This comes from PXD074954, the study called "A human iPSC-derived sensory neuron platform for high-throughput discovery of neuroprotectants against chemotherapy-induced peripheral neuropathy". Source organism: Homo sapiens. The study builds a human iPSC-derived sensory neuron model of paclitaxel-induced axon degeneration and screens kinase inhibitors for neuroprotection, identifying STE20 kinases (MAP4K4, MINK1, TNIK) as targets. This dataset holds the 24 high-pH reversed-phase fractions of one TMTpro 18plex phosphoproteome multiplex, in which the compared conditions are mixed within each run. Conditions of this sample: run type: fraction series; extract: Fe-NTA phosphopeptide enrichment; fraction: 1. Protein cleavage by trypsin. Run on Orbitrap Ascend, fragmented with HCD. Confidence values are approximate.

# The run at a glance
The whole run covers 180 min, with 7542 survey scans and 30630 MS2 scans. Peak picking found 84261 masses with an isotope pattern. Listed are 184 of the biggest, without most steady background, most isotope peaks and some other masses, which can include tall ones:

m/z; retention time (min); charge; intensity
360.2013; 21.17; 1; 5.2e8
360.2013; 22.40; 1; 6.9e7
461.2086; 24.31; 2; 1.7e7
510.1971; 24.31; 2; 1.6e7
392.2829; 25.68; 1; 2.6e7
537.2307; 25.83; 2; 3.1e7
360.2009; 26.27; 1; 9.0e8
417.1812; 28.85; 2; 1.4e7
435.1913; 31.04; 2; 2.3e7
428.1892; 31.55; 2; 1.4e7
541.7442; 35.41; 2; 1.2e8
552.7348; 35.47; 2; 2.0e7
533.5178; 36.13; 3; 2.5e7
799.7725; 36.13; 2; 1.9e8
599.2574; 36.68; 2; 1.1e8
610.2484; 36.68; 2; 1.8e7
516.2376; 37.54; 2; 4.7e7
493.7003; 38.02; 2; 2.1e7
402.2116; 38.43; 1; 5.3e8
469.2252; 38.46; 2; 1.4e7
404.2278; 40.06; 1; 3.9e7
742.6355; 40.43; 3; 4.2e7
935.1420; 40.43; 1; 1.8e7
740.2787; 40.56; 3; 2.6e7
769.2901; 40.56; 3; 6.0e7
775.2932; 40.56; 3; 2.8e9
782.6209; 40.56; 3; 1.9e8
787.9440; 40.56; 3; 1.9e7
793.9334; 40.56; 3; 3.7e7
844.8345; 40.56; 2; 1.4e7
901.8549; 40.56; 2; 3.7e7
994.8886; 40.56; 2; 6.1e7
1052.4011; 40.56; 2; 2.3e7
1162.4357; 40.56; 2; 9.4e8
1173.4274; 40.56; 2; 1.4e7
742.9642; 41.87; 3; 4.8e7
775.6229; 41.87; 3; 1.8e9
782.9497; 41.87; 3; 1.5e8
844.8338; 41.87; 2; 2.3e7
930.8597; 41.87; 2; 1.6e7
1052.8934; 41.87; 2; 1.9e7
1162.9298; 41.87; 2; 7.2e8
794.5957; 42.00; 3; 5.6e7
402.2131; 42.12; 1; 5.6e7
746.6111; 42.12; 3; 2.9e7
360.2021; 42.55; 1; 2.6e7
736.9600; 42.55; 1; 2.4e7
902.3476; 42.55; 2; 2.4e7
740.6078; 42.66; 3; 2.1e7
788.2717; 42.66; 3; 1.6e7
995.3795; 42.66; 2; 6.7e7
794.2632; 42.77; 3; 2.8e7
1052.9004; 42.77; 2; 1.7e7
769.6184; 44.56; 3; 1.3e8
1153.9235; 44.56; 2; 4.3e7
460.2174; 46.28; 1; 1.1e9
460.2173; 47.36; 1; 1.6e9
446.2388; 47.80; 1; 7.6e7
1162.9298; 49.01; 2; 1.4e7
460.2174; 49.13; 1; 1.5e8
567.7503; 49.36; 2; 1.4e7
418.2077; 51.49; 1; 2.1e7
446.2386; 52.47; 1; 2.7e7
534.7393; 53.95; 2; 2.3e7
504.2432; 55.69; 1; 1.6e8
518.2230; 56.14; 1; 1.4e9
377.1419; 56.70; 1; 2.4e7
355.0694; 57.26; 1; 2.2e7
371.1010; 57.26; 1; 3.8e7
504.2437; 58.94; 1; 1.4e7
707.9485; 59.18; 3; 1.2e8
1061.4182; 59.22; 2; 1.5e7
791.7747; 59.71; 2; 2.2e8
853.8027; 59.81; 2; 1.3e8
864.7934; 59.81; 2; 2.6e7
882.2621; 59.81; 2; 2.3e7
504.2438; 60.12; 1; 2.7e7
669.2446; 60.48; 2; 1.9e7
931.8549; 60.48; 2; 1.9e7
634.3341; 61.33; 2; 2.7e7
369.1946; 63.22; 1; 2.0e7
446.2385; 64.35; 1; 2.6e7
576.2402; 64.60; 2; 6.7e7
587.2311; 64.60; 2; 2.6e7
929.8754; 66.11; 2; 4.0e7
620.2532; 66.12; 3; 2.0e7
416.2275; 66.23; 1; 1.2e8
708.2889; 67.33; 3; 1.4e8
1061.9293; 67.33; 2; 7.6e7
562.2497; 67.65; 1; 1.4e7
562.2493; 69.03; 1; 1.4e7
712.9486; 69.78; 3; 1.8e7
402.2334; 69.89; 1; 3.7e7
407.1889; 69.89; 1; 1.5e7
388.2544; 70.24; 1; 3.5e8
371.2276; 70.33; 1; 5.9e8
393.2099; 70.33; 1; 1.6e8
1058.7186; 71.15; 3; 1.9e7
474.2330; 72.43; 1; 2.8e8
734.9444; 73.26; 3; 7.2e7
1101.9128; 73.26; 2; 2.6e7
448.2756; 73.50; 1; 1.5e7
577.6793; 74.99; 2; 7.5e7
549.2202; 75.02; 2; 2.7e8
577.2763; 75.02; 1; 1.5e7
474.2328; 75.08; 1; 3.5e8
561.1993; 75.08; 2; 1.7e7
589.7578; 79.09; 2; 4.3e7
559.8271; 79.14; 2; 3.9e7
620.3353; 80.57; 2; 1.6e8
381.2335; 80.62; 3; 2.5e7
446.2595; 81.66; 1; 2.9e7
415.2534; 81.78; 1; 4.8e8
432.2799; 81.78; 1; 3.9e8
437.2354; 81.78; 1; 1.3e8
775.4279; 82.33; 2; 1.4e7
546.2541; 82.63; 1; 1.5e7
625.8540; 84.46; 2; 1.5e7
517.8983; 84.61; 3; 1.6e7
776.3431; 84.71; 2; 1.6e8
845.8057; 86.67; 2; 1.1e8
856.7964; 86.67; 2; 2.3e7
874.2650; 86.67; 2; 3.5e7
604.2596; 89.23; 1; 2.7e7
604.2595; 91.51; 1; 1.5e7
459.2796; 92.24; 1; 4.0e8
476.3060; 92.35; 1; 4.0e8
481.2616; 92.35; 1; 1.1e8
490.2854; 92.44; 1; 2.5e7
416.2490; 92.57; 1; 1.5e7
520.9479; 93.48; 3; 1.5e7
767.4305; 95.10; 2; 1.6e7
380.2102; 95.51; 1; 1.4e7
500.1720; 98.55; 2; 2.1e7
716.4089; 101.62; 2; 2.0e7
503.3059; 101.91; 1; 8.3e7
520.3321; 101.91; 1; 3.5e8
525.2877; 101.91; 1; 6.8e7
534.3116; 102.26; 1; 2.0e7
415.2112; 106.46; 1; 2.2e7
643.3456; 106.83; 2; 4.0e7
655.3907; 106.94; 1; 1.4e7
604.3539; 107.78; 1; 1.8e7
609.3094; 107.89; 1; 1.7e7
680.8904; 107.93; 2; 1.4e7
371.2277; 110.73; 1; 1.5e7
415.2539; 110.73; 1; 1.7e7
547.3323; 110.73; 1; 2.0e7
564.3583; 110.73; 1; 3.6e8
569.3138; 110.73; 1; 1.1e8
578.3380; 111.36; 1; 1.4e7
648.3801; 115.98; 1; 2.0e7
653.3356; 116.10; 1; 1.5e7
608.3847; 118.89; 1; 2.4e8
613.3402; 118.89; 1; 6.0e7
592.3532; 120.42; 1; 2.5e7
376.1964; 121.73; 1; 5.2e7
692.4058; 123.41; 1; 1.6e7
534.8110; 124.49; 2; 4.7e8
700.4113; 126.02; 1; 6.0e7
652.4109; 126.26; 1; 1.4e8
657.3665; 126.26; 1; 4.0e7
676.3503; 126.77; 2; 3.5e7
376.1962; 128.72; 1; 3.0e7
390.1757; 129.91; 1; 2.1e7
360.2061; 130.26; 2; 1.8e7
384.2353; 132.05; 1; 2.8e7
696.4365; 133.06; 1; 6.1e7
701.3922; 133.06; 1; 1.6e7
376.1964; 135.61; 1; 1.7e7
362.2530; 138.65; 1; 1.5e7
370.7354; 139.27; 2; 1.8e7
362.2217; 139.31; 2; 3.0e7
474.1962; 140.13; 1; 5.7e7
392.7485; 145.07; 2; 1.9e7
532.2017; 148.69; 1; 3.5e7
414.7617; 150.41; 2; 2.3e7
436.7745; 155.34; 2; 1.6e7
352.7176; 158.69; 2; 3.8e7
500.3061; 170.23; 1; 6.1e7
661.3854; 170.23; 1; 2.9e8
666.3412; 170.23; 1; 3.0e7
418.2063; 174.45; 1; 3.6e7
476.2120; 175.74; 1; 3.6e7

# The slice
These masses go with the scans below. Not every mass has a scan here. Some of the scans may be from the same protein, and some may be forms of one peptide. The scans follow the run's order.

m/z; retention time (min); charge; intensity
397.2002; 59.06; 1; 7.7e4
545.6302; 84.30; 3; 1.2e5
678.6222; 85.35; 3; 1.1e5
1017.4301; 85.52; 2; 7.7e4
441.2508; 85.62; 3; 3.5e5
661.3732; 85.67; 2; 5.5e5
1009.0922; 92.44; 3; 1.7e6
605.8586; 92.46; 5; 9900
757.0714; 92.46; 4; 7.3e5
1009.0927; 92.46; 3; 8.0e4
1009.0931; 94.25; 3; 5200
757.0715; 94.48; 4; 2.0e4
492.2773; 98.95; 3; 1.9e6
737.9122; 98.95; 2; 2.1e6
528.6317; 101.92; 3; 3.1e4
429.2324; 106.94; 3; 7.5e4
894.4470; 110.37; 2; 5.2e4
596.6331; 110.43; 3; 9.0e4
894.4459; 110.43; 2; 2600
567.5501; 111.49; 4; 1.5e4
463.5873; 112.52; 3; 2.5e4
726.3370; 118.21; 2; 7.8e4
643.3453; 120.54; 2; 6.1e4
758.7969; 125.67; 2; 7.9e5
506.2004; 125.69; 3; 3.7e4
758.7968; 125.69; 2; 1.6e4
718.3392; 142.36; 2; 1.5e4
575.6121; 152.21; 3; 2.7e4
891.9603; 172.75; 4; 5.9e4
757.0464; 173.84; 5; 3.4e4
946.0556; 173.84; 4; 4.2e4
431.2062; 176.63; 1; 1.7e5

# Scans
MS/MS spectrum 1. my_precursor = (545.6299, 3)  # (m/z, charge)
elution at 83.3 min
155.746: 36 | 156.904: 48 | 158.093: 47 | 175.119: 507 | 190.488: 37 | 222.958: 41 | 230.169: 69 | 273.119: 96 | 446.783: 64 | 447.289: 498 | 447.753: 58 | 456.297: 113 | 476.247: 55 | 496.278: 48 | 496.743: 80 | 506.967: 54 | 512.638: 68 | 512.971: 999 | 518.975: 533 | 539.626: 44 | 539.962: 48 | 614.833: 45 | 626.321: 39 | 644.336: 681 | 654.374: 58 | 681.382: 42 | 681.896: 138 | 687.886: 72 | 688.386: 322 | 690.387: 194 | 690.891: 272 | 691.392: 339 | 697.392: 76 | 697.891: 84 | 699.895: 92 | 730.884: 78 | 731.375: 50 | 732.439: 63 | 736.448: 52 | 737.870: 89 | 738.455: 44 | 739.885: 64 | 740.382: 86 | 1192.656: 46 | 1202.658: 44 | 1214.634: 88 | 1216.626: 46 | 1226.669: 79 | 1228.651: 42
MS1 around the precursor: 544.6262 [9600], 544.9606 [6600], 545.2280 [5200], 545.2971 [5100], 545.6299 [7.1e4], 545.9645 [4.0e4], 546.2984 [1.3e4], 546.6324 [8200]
Peak annotations:
ion	m/z
y1-NH3	158.093
y1	175.119
y2-NH3	273.119
b3-H3PO4^2	447.289
y4	476.247
b3^2	496.278
precursor-H3PO4^3	512.971
precursor-H2O^3	539.626
precursor-H2O^3 isotope	539.962
b6-H2O^2	614.833
y6-H2O	626.321
y6	644.336
b8-H3PO4^2	681.896
b8^2	730.884
b6-H2O	1228.651
Proposed peptides:
  [TMTpro]-SK[TMTpro]S[Phospho]PASVDR (possible)
  [TMTpro]-S[Phospho]K[TMTpro]SPASVDR (unlikely)
From: Serine/arginine-rich splicing factor 5 (SRSF5, Q13243)

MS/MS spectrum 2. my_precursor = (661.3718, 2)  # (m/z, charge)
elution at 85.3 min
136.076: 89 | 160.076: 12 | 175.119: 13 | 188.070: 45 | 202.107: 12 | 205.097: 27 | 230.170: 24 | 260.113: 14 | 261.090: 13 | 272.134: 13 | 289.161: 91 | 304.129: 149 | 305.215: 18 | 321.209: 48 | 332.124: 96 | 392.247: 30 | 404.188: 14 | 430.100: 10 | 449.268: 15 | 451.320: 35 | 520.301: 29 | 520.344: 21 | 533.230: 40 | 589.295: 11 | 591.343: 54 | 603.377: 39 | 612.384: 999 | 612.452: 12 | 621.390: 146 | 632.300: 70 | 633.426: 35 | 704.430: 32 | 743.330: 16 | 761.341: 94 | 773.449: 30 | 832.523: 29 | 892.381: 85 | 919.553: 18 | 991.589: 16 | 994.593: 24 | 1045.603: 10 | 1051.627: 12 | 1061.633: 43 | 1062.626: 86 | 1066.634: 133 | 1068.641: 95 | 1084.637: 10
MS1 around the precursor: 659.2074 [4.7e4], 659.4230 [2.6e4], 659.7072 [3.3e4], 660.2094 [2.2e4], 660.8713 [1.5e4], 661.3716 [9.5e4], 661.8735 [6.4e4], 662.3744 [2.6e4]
Peak annotations:
ion	m/z
tag ion	305.215
b1	392.247
b2	449.268
y1	451.320
b3	520.301
y2-H3PO4	520.344
b4	591.343
precursor-H3PO4^2	612.384
y3-H3PO4	633.426
b5	704.430
b6-H3PO4	773.449
y6-H3PO4	832.523
Proposed peptides:
  [TMTpro]-SGAALS[Phospho]K[TMTpro] (confident)
From: Poly [ADP-ribose] polymerase 1 (PARP1, P09874)

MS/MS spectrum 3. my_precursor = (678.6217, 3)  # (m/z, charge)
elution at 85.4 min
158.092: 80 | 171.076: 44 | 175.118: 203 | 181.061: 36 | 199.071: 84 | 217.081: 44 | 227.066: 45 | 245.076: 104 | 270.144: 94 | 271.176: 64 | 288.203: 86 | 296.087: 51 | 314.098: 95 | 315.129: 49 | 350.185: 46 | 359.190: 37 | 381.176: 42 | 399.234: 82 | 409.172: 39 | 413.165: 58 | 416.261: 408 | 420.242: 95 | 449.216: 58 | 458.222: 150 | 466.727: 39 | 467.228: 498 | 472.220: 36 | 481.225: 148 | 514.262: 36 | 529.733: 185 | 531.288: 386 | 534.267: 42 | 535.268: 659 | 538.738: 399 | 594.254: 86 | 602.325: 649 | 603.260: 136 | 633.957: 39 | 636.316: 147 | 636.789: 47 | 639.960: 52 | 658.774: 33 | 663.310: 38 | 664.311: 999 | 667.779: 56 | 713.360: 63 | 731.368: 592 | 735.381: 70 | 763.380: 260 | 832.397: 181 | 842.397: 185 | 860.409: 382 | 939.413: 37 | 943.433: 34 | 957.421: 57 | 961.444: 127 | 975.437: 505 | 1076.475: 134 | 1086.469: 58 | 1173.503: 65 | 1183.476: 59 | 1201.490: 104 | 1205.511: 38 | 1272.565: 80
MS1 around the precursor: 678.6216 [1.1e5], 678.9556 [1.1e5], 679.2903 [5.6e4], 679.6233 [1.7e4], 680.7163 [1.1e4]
Peak annotations:
ion	m/z
y1-NH3	158.092
y1	175.118
int. DE-CO	217.081
int. DE-H2O	227.066
int. DE	245.076
y2-NH3	271.176
y2	288.203
int. ADQ	315.129
y3-NH3	399.234
y3	416.261
b1	420.242
y4-NH3	514.262
y4	531.288
b2	535.268
y5	602.325
a3	636.316
y11-H3PO4^2	636.789
b3	664.311
y6-H2O	713.360
y6	731.368
a4	735.381
b4	763.380
b5-H3PO4	832.397
y7-H2O	842.397
y7	860.409
y8-H2O	957.421
b6-H3PO4	961.444
y8	975.437
b7-H3PO4	1076.475
y9-H2O	1086.469
y10-H3PO4	1173.503
b8-H3PO4	1205.511
y11-H3PO4	1272.565
Proposed peptides:
  [TMTpro]-DDEVS[Phospho]EDEEADQLR (confident)
From: Peroxisomal leader peptide-processing protease (TYSND1, Q2T9J0)

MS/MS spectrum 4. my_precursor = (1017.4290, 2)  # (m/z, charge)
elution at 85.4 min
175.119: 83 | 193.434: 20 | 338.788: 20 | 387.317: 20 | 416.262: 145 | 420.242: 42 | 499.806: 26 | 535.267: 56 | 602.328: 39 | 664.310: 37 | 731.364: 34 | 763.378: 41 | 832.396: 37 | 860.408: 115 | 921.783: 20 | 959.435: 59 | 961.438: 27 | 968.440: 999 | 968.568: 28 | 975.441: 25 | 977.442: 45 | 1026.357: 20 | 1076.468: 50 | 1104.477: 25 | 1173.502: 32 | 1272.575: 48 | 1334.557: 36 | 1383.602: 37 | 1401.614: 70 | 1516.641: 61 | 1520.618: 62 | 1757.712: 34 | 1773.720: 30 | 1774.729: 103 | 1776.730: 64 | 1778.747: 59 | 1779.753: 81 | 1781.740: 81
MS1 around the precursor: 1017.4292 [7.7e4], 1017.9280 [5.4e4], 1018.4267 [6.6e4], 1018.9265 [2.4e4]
Same neutral mass as scan 3, at another charge and at about the same time. The peaks in common include scan 3's b3, b4, y1, y3, y5, y6, y7 and y8.
Peak annotations:
ion	m/z
y1	175.119
y3	416.262
b1	420.242
b2	535.267
y5	602.328
b3	664.310
y6	731.364
b4	763.378
b5-H3PO4	832.396
y7	860.408
b6-H3PO4	961.438
precursor-H3PO4^2	968.440
y8	975.441
b7-H3PO4	1076.468
y9	1104.477
y10-H3PO4	1173.502
y11-H3PO4	1272.575
b9-H3PO4	1334.557
y12-H3PO4	1401.614
y13-H3PO4	1516.641
b11-H3PO4	1520.618
Proposed peptides:
  [TMTpro]-DDEVS[Phospho]EDEEADQLR (confident)
From: Peroxisomal leader peptide-processing protease (TYSND1, Q2T9J0)

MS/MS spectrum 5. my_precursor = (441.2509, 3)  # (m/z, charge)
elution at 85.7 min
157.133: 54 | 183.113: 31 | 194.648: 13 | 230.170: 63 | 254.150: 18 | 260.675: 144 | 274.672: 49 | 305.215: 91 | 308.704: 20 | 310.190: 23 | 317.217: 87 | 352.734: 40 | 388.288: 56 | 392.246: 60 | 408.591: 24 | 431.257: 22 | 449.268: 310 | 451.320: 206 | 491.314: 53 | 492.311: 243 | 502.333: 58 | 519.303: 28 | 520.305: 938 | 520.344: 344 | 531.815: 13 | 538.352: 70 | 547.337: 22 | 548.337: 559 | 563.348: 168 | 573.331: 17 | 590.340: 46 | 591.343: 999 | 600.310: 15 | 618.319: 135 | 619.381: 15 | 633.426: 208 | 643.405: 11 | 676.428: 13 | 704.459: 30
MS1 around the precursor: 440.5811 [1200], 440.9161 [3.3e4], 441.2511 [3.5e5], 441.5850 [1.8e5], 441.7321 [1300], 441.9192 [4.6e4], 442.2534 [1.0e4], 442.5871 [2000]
The same neutral mass as scan 2, at another charge and at about the same time. The peaks in common include that scan's b1, b2, b3, b4 and y1.
Peak annotations:
ion	m/z
y2-H3PO4^2	260.675
tag ion	305.215
y3-H3PO4^2	317.217
y4-H3PO4^2	352.734
b1	392.246
precursor-H3PO4^3	408.591
b2-H2O	431.257
b2	449.268
y1	451.320
a3	492.311
b3	520.305
y2-H3PO4	520.344
a4	563.348
b4-H2O	573.331
b4	591.343
y2-H2O	600.310
y2	618.319
y3-H3PO4	633.426
y4-H3PO4	704.459
Proposed peptides:
  [TMTpro]-SGAALS[Phospho]K[TMTpro] (confident)
From: Poly [ADP-ribose] polymerase 1 (PARP1, P09874)

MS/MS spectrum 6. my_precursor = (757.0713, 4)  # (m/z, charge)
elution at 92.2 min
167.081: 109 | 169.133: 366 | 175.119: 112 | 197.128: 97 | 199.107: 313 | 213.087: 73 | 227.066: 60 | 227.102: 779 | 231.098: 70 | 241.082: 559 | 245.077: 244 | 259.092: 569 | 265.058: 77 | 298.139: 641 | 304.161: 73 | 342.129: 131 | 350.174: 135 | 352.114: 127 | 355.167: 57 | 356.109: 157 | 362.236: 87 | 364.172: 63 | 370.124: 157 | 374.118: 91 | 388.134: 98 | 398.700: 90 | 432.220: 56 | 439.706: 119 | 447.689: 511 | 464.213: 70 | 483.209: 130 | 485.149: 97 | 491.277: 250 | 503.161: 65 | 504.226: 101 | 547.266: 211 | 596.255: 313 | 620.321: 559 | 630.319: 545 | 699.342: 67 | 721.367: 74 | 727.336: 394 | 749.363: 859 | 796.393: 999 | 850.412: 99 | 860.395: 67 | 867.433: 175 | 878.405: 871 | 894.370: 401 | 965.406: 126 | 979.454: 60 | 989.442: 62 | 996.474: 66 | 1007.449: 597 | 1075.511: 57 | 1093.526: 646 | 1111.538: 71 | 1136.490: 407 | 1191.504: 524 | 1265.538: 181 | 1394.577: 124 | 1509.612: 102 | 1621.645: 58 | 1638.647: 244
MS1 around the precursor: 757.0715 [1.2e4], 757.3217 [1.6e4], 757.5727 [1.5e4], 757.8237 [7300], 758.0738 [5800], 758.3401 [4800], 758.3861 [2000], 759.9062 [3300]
Peak annotations:
ion	m/z
int. PV-CO	169.133
y1	175.119
int. PV	197.128
int. PT	199.107
int. ED-H2O	227.066
int. EP	227.102
int. EE-CO	231.098
int. EE-H2O	241.082
int. ED	245.077
int. EE	259.092
int. PS[Phospho]	265.058
int. PEA	298.139
y2	304.161
int. DEP	342.129
y6-H3PO4^2	350.174
int. EED-H2O	356.109
b1	362.236
int. EEE-H2O	370.124
int. EED	374.118
int. EEE	388.134
y7-H3PO4^2	398.700
y3	432.220
y7^2	447.689
y8^2	483.209
b2	491.277
int. EEED	503.161
y10-H3PO4^2	547.266
y10^2	596.255
b3	620.321
y5	630.319
y6-H3PO4	699.342
a4	721.367
b4	749.363
y7-H3PO4	796.393
a5	850.412
b5-H2O	860.395
y8-H3PO4	867.433
b5	878.405
y7	894.370
y8	965.406
a6	979.454
b6-H2O	989.442
y9-H3PO4	996.474
b6	1007.449
y10-H3PO4	1093.526
b7	1136.490
y10	1191.504
b8	1265.538
b9	1394.577
b10	1509.612
b11	1638.647
Proposed peptides:
  [TMTpro]-GEEEEEEEEDEPVPEAPS[Phospho]PTQER (confident)
From: CAP-Gly domain-containing linker protein 3 (CLIP3, Q96DZ5)

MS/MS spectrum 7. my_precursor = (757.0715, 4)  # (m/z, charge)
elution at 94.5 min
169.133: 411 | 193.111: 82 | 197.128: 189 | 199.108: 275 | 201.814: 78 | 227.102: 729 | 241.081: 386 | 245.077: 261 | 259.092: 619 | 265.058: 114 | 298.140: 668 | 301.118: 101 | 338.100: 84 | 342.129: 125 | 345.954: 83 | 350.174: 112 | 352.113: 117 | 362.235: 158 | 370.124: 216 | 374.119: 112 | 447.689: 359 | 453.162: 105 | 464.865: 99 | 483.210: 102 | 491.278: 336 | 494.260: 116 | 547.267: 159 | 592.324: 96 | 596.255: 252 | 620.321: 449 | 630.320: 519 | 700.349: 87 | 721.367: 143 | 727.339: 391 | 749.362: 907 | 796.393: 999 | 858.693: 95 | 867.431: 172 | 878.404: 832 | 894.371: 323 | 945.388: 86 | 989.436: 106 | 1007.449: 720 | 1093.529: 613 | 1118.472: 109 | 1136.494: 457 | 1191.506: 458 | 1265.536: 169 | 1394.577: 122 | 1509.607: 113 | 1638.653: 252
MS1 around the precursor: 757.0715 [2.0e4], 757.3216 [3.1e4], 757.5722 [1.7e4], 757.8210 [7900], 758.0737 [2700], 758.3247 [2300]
Same precursor as scan 6, but 2 min later. Recurring here: scan 6's b10, b11, y5, y7, y7^2, y8^2, y10 and y10^2.
Peak annotations:
ion	m/z
int. PV-CO	169.133
int. PV	197.128
int. PT	199.108
int. EP	227.102
int. EE-H2O	241.081
int. ED	245.077
int. EE	259.092
int. PS[Phospho]	265.058
int. PEA	298.140
int. DEP	342.129
y6-H3PO4^2	350.174
b1	362.235
int. EED	374.119
y7^2	447.689
y8^2	483.210
b2	491.278
int. PVPEA	494.260
y10-H3PO4^2	547.267
a3	592.324
y10^2	596.255
b3	620.321
y5	630.320
a4	721.367
b4	749.362
y7-H3PO4	796.393
y8-H3PO4	867.431
b5	878.404
y7	894.371
y16^2	945.388
b6-H2O	989.436
b6	1007.449
y10-H3PO4	1093.529
b7-H2O	1118.472
b7	1136.494
y10	1191.506
b8	1265.536
b9	1394.577
b10	1509.607
b11	1638.653
Proposed peptides:
  [TMTpro]-GEEEEEEEEDEPVPEAPS[Phospho]PTQER (confident)
From: CAP-Gly domain-containing linker protein 3 (CLIP3, Q96DZ5)

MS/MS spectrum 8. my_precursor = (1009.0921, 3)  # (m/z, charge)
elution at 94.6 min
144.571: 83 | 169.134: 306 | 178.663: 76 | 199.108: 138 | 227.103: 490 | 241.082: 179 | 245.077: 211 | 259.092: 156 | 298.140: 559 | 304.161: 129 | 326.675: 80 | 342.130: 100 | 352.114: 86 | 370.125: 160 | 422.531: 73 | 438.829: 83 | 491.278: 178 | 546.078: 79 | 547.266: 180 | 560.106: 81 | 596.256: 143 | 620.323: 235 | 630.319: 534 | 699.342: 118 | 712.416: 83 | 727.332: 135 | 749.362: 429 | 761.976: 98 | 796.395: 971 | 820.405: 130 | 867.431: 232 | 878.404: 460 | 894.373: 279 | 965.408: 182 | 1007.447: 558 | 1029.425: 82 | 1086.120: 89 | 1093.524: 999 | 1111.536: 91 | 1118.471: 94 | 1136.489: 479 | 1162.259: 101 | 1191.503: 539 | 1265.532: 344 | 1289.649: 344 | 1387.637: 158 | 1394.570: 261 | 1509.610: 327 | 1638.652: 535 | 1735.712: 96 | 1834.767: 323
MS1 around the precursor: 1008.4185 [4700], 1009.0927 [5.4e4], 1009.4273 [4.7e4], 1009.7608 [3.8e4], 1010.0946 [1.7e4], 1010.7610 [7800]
The same neutral mass as scan 6, in a different charge state, but 2 min later. The peaks in common include that scan's b10, b11, y2, y5, y7, y8, y10 and y10^2.
Peak annotations:
ion	m/z
int. PT	199.108
int. EP	227.103
int. EE-H2O	241.082
int. ED	245.077
int. EE	259.092
int. PEA	298.140
y2	304.161
int. DEP	342.130
b2	491.278
y10-H3PO4^2	547.266
y10^2	596.256
b3	620.323
y5	630.319
y6-H3PO4	699.342
b4	749.362
y7-H3PO4	796.395
y8-H3PO4	867.431
b5	878.404
y7	894.373
y8	965.408
b6	1007.447
y10-H3PO4	1093.524
b7-H2O	1118.471
b7	1136.489
y10	1191.503
b8	1265.532
y12-H3PO4	1289.649
y12	1387.637
b9	1394.570
b10	1509.610
b11	1638.652
b12	1735.712
b13	1834.767
Proposed peptides:
  [TMTpro]-GEEEEEEEEDEPVPEAPS[Phospho]PTQER (confident)
From: CAP-Gly domain-containing linker protein 3 (CLIP3, Q96DZ5)

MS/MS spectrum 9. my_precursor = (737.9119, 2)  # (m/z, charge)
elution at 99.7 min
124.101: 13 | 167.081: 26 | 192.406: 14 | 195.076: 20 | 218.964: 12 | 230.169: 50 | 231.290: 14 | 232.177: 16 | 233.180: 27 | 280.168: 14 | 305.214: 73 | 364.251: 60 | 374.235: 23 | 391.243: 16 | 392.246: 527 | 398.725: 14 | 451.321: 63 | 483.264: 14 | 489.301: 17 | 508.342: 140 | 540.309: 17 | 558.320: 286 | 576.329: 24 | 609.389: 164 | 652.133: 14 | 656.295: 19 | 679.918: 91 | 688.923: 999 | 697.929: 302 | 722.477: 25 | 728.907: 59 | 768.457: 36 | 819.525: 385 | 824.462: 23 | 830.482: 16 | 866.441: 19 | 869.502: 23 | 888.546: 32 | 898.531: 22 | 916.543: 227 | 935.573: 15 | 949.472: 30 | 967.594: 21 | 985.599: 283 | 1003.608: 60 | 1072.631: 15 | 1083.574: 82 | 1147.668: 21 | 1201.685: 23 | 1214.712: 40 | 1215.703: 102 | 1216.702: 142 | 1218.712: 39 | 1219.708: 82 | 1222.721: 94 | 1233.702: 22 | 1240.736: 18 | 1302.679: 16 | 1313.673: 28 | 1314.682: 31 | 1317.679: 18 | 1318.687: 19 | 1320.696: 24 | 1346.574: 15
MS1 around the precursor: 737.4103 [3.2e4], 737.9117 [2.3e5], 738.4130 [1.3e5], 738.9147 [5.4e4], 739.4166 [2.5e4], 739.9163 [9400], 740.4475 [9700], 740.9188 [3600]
Peak annotations:
ion	m/z
tag ion	305.214
a1	364.251
b1	392.246
y1	451.321
b2	489.301
y2	508.342
b3-H3PO4	558.320
y3	609.389
b3	656.295
precursor-H3PO4^2	688.923
y4	722.477
precursor-H2O^2	728.907
b5-H3PO4	768.457
y5	819.525
b5	866.441
b6-H3PO4	869.502
y6-H3PO4	888.546
b6-H2O	949.472
y7-H3PO4	985.599
y7	1083.574
Proposed peptides:
  [TMTpro]-SPS[Phospho]PLTGK[TMTpro] (confident)
From: Signal-induced proliferation-associated 1-like protein 2 (SIPA1L2, Q9P2F8)

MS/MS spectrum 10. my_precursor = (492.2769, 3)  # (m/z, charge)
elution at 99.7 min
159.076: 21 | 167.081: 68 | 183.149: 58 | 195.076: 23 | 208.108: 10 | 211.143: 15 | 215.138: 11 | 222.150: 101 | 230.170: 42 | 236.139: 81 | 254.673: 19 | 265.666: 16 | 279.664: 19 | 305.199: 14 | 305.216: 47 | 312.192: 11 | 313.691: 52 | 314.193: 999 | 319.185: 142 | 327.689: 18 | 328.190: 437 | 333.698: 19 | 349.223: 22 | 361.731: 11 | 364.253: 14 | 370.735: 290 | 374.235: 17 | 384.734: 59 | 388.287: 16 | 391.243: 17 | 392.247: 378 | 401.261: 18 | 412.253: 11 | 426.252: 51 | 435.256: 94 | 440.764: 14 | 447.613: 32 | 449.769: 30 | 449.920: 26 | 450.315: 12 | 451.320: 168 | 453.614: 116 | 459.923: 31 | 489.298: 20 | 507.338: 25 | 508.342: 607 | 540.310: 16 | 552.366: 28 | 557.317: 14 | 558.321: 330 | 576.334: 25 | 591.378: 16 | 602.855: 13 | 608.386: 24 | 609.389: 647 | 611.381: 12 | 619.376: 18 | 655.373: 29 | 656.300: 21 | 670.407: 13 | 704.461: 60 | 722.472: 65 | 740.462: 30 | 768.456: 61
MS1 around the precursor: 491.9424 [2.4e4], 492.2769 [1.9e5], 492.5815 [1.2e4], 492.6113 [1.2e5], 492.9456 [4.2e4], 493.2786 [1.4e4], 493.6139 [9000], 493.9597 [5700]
Same neutral mass as scan 9, in a different charge state and at about the same time. Shared peaks include scan 9's b1, b2, b3, y1, y2, y3 and y4.
Peak annotations:
ion	m/z
int. TG	159.076
int. PL-CO	183.149
int. PL	211.143
int. LT	215.138
y2^2	254.673
y3^2	305.199
tag ion	305.216
int. PLT	312.192
a1	364.253
b1	392.247
y5-H2O^2	401.261
y1	451.320
b2	489.298
y2	508.342
b3-H3PO4	558.321
y3-H2O	591.378
y3	609.389
b4-H3PO4	655.373
b3	656.300
y4-H2O	704.461
y4	722.472
b5-H3PO4	768.456
Proposed peptides:
  [TMTpro]-SPS[Phospho]PLTGK[TMTpro] (confident)
From: Signal-induced proliferation-associated 1-like protein 2 (SIPA1L2, Q9P2F8)

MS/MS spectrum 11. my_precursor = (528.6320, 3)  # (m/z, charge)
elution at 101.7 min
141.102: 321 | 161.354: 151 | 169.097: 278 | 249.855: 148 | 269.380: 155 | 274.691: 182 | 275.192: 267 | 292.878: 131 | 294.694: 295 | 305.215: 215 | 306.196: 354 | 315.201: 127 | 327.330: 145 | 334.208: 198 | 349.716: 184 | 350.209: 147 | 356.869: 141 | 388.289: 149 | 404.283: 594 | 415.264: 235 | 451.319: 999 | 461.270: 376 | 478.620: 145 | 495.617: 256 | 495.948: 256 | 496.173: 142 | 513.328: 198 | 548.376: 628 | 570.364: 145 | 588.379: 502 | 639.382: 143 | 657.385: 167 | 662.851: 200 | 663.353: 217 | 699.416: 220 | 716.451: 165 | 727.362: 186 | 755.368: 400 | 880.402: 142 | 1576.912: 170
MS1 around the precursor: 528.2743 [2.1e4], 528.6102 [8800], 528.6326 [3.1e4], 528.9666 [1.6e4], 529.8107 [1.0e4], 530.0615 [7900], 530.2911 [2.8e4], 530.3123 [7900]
Peak annotations:
ion	m/z
y2^2	294.694
tag ion	305.215
y3-NH3^2	350.209
y4^2	415.264
y1	451.319
b2-H3PO4	461.270
y6^2	513.328
y2	588.379
b4-H3PO4	657.385
y3-NH3	699.416
y3	716.451
b4	755.368
Proposed peptides:
  [TMTpro]-SS[Phospho]PVLQHK[TMTpro] (probable)
  [TMTpro]-S[Phospho]SPVLQHK[TMTpro] (unlikely)
From: Girdin (CCDC88A, Q3V6T2)

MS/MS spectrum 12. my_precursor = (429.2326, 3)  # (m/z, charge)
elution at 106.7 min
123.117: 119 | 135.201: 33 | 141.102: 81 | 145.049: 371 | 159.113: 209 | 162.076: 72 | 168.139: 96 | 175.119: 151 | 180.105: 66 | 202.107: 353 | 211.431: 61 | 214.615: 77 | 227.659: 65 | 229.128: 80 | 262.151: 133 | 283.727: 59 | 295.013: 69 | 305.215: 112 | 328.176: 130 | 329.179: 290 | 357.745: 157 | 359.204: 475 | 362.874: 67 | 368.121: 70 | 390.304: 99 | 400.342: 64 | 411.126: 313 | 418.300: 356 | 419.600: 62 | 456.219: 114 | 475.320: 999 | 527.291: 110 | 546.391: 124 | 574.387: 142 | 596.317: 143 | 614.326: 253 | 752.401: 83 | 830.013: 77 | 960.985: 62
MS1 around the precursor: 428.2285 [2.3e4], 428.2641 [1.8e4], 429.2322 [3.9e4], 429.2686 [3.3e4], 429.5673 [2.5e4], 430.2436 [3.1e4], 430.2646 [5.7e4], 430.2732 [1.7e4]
Peak annotations:
ion	m/z
y1	175.119
y3^2	180.105
y4-H3PO4^2	214.615
y2	262.151
tag ion	305.215
y3	359.204
a1	390.304
b1	418.300
b2	475.320
y5-H3PO4	527.291
a3	546.391
b3	574.387
y6-H3PO4	614.326
Proposed peptides:
  [TMTpro]-LGVSVS[Phospho]PSR (probable)
From: Zinc finger CCCH domain-containing protein 18 (ZC3H18, Q86VM9)

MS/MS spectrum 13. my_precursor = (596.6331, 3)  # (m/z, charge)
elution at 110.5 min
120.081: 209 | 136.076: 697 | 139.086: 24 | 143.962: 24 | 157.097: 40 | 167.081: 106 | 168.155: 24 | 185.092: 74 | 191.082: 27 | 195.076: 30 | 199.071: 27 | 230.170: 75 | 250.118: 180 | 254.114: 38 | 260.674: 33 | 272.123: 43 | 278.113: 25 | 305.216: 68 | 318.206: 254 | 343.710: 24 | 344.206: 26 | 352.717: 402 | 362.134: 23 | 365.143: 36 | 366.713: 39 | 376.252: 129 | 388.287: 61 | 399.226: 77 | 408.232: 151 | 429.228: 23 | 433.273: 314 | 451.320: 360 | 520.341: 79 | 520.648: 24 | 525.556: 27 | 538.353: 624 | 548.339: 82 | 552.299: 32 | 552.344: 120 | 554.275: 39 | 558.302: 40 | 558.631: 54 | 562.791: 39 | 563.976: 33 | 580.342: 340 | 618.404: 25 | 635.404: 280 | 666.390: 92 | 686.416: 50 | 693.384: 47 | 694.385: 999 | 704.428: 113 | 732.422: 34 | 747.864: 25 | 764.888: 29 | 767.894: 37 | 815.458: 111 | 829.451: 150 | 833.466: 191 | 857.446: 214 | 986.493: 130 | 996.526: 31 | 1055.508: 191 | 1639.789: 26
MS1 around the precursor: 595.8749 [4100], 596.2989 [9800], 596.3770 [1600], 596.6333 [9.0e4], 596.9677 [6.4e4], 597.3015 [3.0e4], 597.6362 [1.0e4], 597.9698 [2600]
Peak annotations:
ion	m/z
F immonium	120.081
Y immonium	136.076
int. PS-CO	157.097
int. PS-H2O	167.081
int. PS	185.092
int. NY-CO	250.118
y2-H2O^2	260.674
int. NY	278.113
tag ion	305.216
y3^2	318.206
y4-H3PO4^2	352.717
b1	376.252
b2	433.273
y1	451.320
y2-H2O	520.341
y2	538.353
a3	552.344
precursor-H3PO4^3	563.976
b3	580.342
y3	635.404
a4	666.390
b4	694.385
y4-H3PO4	704.428
a5	829.451
y5-H3PO4	833.466
b5	857.446
b6	986.493
y6-H3PO4	996.526
b7-H3PO4	1055.508
Proposed peptides:
  [TMTpro]-AGFNYES[Phospho]PSK[TMTpro] (confident)
From: Zinc finger transcription factor Trps1 (TRPS1, Q9UHF7)

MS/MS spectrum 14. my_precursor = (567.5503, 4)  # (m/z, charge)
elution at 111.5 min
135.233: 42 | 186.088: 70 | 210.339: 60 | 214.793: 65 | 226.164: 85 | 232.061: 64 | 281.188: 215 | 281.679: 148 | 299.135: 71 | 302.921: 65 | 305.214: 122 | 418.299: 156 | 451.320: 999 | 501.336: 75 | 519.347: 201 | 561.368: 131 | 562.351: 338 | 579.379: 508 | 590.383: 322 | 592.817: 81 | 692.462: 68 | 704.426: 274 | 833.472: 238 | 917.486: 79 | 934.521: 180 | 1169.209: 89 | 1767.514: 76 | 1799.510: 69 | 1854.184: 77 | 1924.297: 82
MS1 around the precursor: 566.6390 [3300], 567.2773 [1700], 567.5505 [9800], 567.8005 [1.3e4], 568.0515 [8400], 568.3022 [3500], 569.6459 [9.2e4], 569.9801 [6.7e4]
Peak annotations:
ion	m/z
int. AN	186.088
y1^2	226.164
y2-NH3^2	281.679
tag ion	305.214
b1	418.299
y1	451.320
b2-H2O	501.336
b2	519.347
y2-H2O	561.368
y2-NH3	562.351
y2	579.379
b3	590.383
y3	692.462
b4	704.426
b5	833.472
b6-NH3	917.486
b6	934.521
Proposed peptides:
  [TMTpro]-LTANETQS[Phospho]ASSTLQK[TMTpro] (unlikely)
  [TMTpro]-LTANETQSAS[Phospho]STLQK[TMTpro] (unlikely)
  [TMTpro]-LTANETQSASS[Phospho]TLQK[TMTpro] (unlikely)
  [TMTpro]-LTANETQSASST[Phospho]LQK[TMTpro] (unlikely)
From: a variant or close relative of Mitogen-activated protein kinase kinase kinase kinase 4 (MAP4K4, O95819)

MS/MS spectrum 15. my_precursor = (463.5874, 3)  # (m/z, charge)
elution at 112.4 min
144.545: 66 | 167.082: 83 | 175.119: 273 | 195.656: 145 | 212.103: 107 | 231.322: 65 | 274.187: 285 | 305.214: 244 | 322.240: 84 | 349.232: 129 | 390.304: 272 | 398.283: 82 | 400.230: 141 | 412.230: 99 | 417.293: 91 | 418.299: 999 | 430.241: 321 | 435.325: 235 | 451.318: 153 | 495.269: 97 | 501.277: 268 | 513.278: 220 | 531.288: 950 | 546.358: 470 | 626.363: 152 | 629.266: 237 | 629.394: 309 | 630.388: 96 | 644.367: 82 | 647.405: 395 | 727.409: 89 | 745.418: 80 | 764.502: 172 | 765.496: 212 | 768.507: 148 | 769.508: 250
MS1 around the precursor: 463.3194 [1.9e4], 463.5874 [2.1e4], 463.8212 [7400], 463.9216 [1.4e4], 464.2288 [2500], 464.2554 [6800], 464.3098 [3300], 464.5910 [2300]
Peak annotations:
ion	m/z
y1	175.119
y2	274.187
tag ion	305.214
a1	390.304
b1	418.299
y4-H3PO4	430.241
y5-H3PO4	531.288
b2	546.358
y5	629.266
b3-H2O	629.394
y6-H3PO4	644.367
b3	647.405
y7-H3PO4	745.418
Proposed peptides:
  [TMTpro]-IQTLTSS[Phospho]VR (likely)
  [TMTpro]-IQTLTS[Phospho]SVR (unlikely)
From: NADPH--cytochrome P450 reductase (POR, P16435)

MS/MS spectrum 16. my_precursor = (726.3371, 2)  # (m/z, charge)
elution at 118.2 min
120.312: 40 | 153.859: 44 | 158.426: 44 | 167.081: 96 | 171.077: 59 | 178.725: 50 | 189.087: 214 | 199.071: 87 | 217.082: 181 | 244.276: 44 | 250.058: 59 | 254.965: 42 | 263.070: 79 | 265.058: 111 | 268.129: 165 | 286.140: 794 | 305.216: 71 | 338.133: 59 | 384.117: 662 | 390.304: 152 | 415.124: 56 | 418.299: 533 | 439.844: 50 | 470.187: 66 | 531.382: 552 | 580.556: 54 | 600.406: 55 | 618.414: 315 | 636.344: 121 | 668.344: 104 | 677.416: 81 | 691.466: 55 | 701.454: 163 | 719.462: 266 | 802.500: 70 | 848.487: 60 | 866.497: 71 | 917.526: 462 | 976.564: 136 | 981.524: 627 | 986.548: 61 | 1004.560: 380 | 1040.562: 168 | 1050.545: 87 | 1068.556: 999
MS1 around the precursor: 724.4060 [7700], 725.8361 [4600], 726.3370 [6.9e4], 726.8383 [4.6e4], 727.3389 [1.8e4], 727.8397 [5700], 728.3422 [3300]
Peak annotations:
ion	m/z
y2-H3PO4	189.087
int. M[Oxidation]D	263.070
int. PS[Phospho]	265.058
y3-H3PO4	286.140
tag ion	305.216
y3	384.117
a1	390.304
b1	418.299
b2	531.382
b3-H2O	600.406
b3	618.414
a4	691.466
b4-H2O	701.454
b4	719.462
b5-CH4SO	802.500
b5-H2O	848.487
b5	866.497
b6-CH4SO	917.526
b6	981.524
b7-CH4SO	1004.560
a7	1040.562
b7-H2O	1050.545
b7	1068.556
Proposed peptides:
  [TMTpro]-ILSTM[Oxidation]DSPS[Phospho]T (likely)
  [TMTpro]-ILSTM[Oxidation]DSPST[Phospho] (unlikely)
From: Isoform 2 of Acetyl-CoA carboxylase 1 (ACACA, Q13085-2) (or a close relative)

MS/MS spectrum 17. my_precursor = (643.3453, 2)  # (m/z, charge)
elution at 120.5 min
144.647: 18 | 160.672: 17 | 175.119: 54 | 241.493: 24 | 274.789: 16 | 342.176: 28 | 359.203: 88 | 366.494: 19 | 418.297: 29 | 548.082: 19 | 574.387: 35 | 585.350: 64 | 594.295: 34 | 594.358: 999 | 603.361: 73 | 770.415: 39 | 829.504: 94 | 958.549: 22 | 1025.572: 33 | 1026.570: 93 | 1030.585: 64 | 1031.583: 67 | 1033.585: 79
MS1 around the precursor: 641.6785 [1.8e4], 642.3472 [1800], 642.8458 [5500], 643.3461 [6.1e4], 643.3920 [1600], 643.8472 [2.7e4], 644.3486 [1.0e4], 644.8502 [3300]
The same neutral mass as scan 12, at another charge, but 14 min later. Shared peaks include scan 12's b1, b3, y1 and y3.
Peak annotations:
ion	m/z
y1	175.119
y3-NH3	342.176
y3	359.203
b1	418.297
b3	574.387
precursor-H3PO4^2	594.358
y8-H3PO4	770.415
b6-H3PO4	829.504
Proposed peptides:
  [TMTpro]-LGVSVS[Phospho]PSR (likely)
  [TMTpro]-LGVS[Phospho]VSPSR (unlikely)
From: Zinc finger CCCH domain-containing protein 18 (ZC3H18, Q86VM9)

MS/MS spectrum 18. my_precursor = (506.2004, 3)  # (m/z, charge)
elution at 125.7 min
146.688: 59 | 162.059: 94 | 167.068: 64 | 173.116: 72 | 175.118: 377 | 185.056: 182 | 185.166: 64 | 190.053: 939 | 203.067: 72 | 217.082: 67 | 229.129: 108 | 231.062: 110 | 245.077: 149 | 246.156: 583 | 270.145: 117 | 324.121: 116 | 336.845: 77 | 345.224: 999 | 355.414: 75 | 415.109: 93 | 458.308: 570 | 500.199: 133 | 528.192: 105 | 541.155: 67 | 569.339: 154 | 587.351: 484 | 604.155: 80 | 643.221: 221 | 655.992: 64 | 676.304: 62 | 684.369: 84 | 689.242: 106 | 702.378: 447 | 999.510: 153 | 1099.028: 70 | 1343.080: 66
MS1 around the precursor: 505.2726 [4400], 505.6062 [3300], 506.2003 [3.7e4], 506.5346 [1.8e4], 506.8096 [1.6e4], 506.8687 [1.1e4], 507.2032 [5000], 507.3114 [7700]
Peak annotations:
ion	m/z
a1	162.059
y3^2	173.116
y1	175.118
b1	190.053
int. DD-CO	203.067
int. DE-CO	217.082
y2-NH3	229.129
int. DD	231.062
int. DE	245.077
y2	246.156
y3	345.224
y4	458.308
precursor-H2O^3	500.199
y5-H2O	569.339
y5	587.351
b5-H3PO4	604.155
y6-H2O	684.369
y6	702.378
y9-H3PO4	999.510
Proposed peptides:
  [Acetyl]-M[Oxidation]DDDS[Phospho]LDELVAR (confident)
From: PHD and RING finger domain-containing protein 1 (PHRF1, Q9P1Y6)

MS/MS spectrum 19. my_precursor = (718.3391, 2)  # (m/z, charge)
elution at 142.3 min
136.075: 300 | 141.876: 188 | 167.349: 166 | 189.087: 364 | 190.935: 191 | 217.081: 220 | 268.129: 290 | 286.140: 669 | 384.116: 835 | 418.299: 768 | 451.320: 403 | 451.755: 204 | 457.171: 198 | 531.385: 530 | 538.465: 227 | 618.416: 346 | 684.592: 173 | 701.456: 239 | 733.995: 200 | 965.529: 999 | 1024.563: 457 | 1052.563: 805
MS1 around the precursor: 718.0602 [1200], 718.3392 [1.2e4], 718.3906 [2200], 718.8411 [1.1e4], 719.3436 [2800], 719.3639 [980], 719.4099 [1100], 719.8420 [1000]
Peak annotations:
ion	m/z
y2-H3PO4	189.087
y3-H3PO4	286.140
y3	384.116
b1	418.299
b2	531.385
b3	618.416
b4-H2O	701.456
b6	965.529
a7	1024.563
b7	1052.563
Proposed peptides:
  [TMTpro]-ILSTMDSPS[Phospho]T (possible)
  [TMTpro]-ILSTMDSPST[Phospho] (possible)
From: Isoform 2 of Acetyl-CoA carboxylase 1 (ACACA, Q13085-2) (or a close relative)

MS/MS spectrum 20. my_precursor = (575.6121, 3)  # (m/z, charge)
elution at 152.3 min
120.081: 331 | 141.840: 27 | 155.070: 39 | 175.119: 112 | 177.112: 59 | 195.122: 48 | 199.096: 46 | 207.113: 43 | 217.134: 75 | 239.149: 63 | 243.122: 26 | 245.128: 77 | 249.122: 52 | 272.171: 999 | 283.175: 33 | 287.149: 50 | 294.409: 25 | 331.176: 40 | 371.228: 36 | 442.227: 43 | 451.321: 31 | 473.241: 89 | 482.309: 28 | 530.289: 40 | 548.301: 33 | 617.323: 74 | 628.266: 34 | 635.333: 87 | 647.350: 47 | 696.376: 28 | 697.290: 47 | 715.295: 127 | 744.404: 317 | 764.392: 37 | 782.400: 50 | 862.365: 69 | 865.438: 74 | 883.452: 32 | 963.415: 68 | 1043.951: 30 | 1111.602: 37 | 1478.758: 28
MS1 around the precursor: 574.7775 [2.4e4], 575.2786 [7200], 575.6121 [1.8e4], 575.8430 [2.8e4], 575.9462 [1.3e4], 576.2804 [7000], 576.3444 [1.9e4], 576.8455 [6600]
Peak annotations:
ion	m/z
F immonium	120.081
y1	175.119
int. PF-CO	217.134
int. PF	245.128
int. FT	249.122
y2	272.171
int. PFID	473.241
b3-H3PO4	548.301
b3-H2O	628.266
b4-H3PO4	635.333
y5	647.350
b4-H2O	715.295
y6	744.404
b5-H3PO4	782.400
b5-H2O	862.365
b6-H3PO4	883.452
b6-H2O	963.415
Proposed peptides:
  [TMTpro]-S[Phospho]SSSFTPFIDPR (possible)
  [TMTpro]-SS[Phospho]SSFTPFIDPR (possible)
  [TMTpro]-SSS[Phospho]SFTPFIDPR (unlikely)
From: Mitogen-activated protein kinase kinase kinase kinase 4 (MAP4K4, O95819)

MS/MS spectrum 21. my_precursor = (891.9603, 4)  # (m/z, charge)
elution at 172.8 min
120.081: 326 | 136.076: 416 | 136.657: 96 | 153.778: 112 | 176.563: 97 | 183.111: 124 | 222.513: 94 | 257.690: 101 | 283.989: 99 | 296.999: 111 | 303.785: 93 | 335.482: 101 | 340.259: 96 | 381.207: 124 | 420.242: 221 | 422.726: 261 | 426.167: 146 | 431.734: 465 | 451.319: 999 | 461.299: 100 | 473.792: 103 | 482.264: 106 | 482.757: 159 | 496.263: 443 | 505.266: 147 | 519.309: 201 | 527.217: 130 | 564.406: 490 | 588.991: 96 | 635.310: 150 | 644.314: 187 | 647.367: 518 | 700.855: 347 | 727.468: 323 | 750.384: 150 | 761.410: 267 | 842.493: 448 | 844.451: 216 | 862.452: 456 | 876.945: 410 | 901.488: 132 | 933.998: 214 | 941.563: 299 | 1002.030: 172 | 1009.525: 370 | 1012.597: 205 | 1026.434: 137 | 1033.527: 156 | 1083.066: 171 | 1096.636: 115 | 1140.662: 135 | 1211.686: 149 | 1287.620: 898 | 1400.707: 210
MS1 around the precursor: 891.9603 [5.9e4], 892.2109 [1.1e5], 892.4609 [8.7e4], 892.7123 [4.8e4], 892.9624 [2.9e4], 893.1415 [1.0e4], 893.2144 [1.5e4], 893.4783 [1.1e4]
Peak annotations:
ion	m/z
F immonium	120.081
Y immonium	136.076
b1	420.242
int. FYD	426.167
y1	451.319
b2	519.309
int. TFYD	527.217
y2	564.406
b3	647.367
y3	727.468
b4	761.410
y4	842.493
b5-H2O	844.451
b5	862.452
y13^2	876.945
y5	941.563
b6	1009.525
y6	1012.597
y16^2	1033.527
y17^2	1083.066
y7	1140.662
y8	1211.686
b8	1287.620
b9	1400.707
Proposed peptides:
  [TMTpro]-DVQNTFYDIVAELGAM[Oxidation]EHAQAVDYIK[TMTpro] (confident)
From: NADPH--cytochrome P450 reductase (POR, P16435)

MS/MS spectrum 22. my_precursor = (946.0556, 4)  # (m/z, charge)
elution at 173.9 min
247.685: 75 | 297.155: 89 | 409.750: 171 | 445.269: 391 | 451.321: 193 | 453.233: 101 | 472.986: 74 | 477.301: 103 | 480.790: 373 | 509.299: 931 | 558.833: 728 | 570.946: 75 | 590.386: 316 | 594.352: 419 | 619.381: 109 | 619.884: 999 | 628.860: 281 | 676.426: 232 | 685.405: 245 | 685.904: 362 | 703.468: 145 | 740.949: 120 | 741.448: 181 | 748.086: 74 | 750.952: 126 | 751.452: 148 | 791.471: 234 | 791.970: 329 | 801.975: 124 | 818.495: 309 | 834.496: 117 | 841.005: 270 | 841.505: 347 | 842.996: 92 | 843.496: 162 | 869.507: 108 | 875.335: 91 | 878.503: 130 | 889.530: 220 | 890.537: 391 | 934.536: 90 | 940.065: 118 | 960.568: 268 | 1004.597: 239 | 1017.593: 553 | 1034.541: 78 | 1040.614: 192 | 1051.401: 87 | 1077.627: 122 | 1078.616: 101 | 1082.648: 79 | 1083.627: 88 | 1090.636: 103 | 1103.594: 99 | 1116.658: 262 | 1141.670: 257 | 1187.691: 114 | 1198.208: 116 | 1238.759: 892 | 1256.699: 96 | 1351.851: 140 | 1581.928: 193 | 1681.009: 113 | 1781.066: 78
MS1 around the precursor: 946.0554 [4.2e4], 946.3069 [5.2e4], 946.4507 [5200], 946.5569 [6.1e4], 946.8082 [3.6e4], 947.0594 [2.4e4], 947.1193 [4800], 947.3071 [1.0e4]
Peak annotations:
ion	m/z
y1	451.321
b2	477.301
b3	590.386
y5^2	619.884
y6^2	676.426
b4	703.468
y7^2	740.949
y7^2 isotope	741.448
y8^2	791.471
y8^2 isotope	791.970
b5	818.495
y9^2	841.005
y9^2 isotope	841.505
b6	889.530
y10^2	890.537
y11^2	940.065
b7	960.568
y12^2	1004.597
b8	1017.593
y14^2	1090.636
b9	1116.658
b10	1187.691
y5	1238.759
y6	1351.851
y8	1581.928
y9	1681.009
Proposed peptides:
  [TMTpro]-TALLDAAGVASLLTTAEVVVTEIPK[TMTpro]EEK[TMTpro] (confident)
From: 60 kDa heat shock protein, mitochondrial (HSPD1, P10809)

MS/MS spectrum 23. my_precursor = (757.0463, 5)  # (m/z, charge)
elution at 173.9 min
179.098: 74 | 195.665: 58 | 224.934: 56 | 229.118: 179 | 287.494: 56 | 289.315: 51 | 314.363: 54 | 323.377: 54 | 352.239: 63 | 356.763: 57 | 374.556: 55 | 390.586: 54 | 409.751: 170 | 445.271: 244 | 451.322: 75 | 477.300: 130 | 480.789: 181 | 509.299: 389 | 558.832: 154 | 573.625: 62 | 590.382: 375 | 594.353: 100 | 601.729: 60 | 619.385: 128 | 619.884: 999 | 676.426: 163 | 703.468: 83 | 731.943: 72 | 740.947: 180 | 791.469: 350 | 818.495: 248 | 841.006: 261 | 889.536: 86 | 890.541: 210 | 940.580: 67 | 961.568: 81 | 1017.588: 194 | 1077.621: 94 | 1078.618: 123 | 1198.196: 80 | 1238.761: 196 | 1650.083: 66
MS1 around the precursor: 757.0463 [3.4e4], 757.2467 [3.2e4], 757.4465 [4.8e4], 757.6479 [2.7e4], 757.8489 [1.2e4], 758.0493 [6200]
Same neutral mass as scan 22, at another charge and at about the same time. Shared peaks include that scan's y1, y5, y5^2, y6^2, y7^2, y8^2, y9^2 and y10^2.
Peak annotations:
ion	m/z
int. LD	229.118
y1	451.322
b2	477.300
b3	590.382
y5^2	619.884
y6^2	676.426
b4	703.468
y7-H2O^2	731.943
y7^2	740.947
y8^2	791.469
b5	818.495
y9^2	841.006
b6	889.536
y10^2	890.541
b8	1017.588
y5	1238.761
Proposed peptides:
  [TMTpro]-TALLDAAGVASLLTTAEVVVTEIPK[TMTpro]EEK[TMTpro] (probable)
From: 60 kDa heat shock protein, mitochondrial (HSPD1, P10809)

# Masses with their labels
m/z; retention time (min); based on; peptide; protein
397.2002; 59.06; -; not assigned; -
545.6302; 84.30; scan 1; [TMTpro]-SK[TMTpro]S[Phospho]PASVDR (site uncertain); SRSF5
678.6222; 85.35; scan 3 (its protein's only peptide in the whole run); [TMTpro]-DDEVS[Phospho]EDEEADQLR; TYSND1 (rests on one peptide)
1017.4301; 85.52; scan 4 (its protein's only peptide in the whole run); [TMTpro]-DDEVS[Phospho]EDEEADQLR; TYSND1 (rests on one peptide)
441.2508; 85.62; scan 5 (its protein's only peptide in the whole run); [TMTpro]-SGAALS[Phospho]K[TMTpro]; PARP1 (rests on one peptide)
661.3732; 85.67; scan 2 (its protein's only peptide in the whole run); [TMTpro]-SGAALS[Phospho]K[TMTpro]; PARP1 (rests on one peptide)
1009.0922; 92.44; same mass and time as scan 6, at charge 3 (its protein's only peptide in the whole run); [TMTpro]-GEEEEEEEEDEPVPEAPS[Phospho]PTQER; CLIP3 (rests on one peptide)
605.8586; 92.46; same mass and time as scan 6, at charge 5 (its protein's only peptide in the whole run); [TMTpro]-GEEEEEEEEDEPVPEAPS[Phospho]PTQER; CLIP3 (rests on one peptide)
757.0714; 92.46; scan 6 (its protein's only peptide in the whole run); [TMTpro]-GEEEEEEEEDEPVPEAPS[Phospho]PTQER; CLIP3 (rests on one peptide)
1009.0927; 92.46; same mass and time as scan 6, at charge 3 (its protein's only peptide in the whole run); [TMTpro]-GEEEEEEEEDEPVPEAPS[Phospho]PTQER; CLIP3 (rests on one peptide)
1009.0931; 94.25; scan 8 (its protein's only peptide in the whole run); [TMTpro]-GEEEEEEEEDEPVPEAPS[Phospho]PTQER; CLIP3 (rests on one peptide)
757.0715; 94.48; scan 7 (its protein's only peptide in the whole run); [TMTpro]-GEEEEEEEEDEPVPEAPS[Phospho]PTQER; CLIP3 (rests on one peptide)
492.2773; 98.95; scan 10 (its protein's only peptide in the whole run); [TMTpro]-SPS[Phospho]PLTGK[TMTpro]; SIPA1L2 (rests on one peptide)
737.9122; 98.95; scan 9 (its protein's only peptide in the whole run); [TMTpro]-SPS[Phospho]PLTGK[TMTpro]; SIPA1L2 (rests on one peptide)
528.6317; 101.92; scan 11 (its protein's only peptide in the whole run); [TMTpro]-SS[Phospho]PVLQHK[TMTpro] (site uncertain); CCDC88A (rests on one peptide)
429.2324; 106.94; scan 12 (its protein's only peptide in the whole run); [TMTpro]-LGVSVS[Phospho]PSR; ZC3H18 (rests on one peptide)
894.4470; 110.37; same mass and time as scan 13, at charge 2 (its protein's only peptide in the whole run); [TMTpro]-AGFNYES[Phospho]PSK[TMTpro]; TRPS1 (rests on one peptide)
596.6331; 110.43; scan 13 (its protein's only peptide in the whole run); [TMTpro]-AGFNYES[Phospho]PSK[TMTpro]; TRPS1 (rests on one peptide)
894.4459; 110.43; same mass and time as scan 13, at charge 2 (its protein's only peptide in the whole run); [TMTpro]-AGFNYES[Phospho]PSK[TMTpro]; TRPS1 (rests on one peptide)
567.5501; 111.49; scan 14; [TMTpro]-LTANETQS[Phospho]ASSTLQK[TMTpro] (site uncertain); a variant or close relative of MAP4K4
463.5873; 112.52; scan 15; [TMTpro]-IQTLTSS[Phospho]VR (site uncertain); POR
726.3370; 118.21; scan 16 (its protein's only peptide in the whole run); [TMTpro]-ILSTM[Oxidation]DSPS[Phospho]T (site uncertain); ACACA (or a close relative) (rests on one peptide)
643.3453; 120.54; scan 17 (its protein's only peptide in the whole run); [TMTpro]-LGVSVS[Phospho]PSR (site uncertain); ZC3H18 (rests on one peptide)
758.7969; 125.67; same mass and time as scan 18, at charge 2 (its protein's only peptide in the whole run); [Acetyl]-M[Oxidation]DDDS[Phospho]LDELVAR; PHRF1 (rests on one peptide)
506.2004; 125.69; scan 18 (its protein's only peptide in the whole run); [Acetyl]-M[Oxidation]DDDS[Phospho]LDELVAR; PHRF1 (rests on one peptide)
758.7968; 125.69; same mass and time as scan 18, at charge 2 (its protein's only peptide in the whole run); [Acetyl]-M[Oxidation]DDDS[Phospho]LDELVAR; PHRF1 (rests on one peptide)
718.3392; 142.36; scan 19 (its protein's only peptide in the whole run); [TMTpro]-ILSTMDSPS[Phospho]T (site uncertain); ACACA (or a close relative) (rests on one peptide)
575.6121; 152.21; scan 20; [TMTpro]-S[Phospho]SSSFTPFIDPR (site uncertain); MAP4K4
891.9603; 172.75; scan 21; [TMTpro]-DVQNTFYDIVAELGAM[Oxidation]EHAQAVDYIK[TMTpro]; POR
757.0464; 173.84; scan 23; [TMTpro]-TALLDAAGVASLLTTAEVVVTEIPK[TMTpro]EEK[TMTpro]; HSPD1
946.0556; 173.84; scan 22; [TMTpro]-TALLDAAGVASLLTTAEVVVTEIPK[TMTpro]EEK[TMTpro]; HSPD1
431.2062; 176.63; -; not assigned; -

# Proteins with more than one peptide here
- Scans 14 and 20: 2 peptides of Mitogen-activated protein kinase kinase kinase kinase 4 (MAP4K4, O95819) or of its close relatives.
- Scans 15 and 21: 2 peptides of NADPH--cytochrome P450 reductase (POR, P16435). These scans cover residues 57-65 and 638-663 of its 677 residues.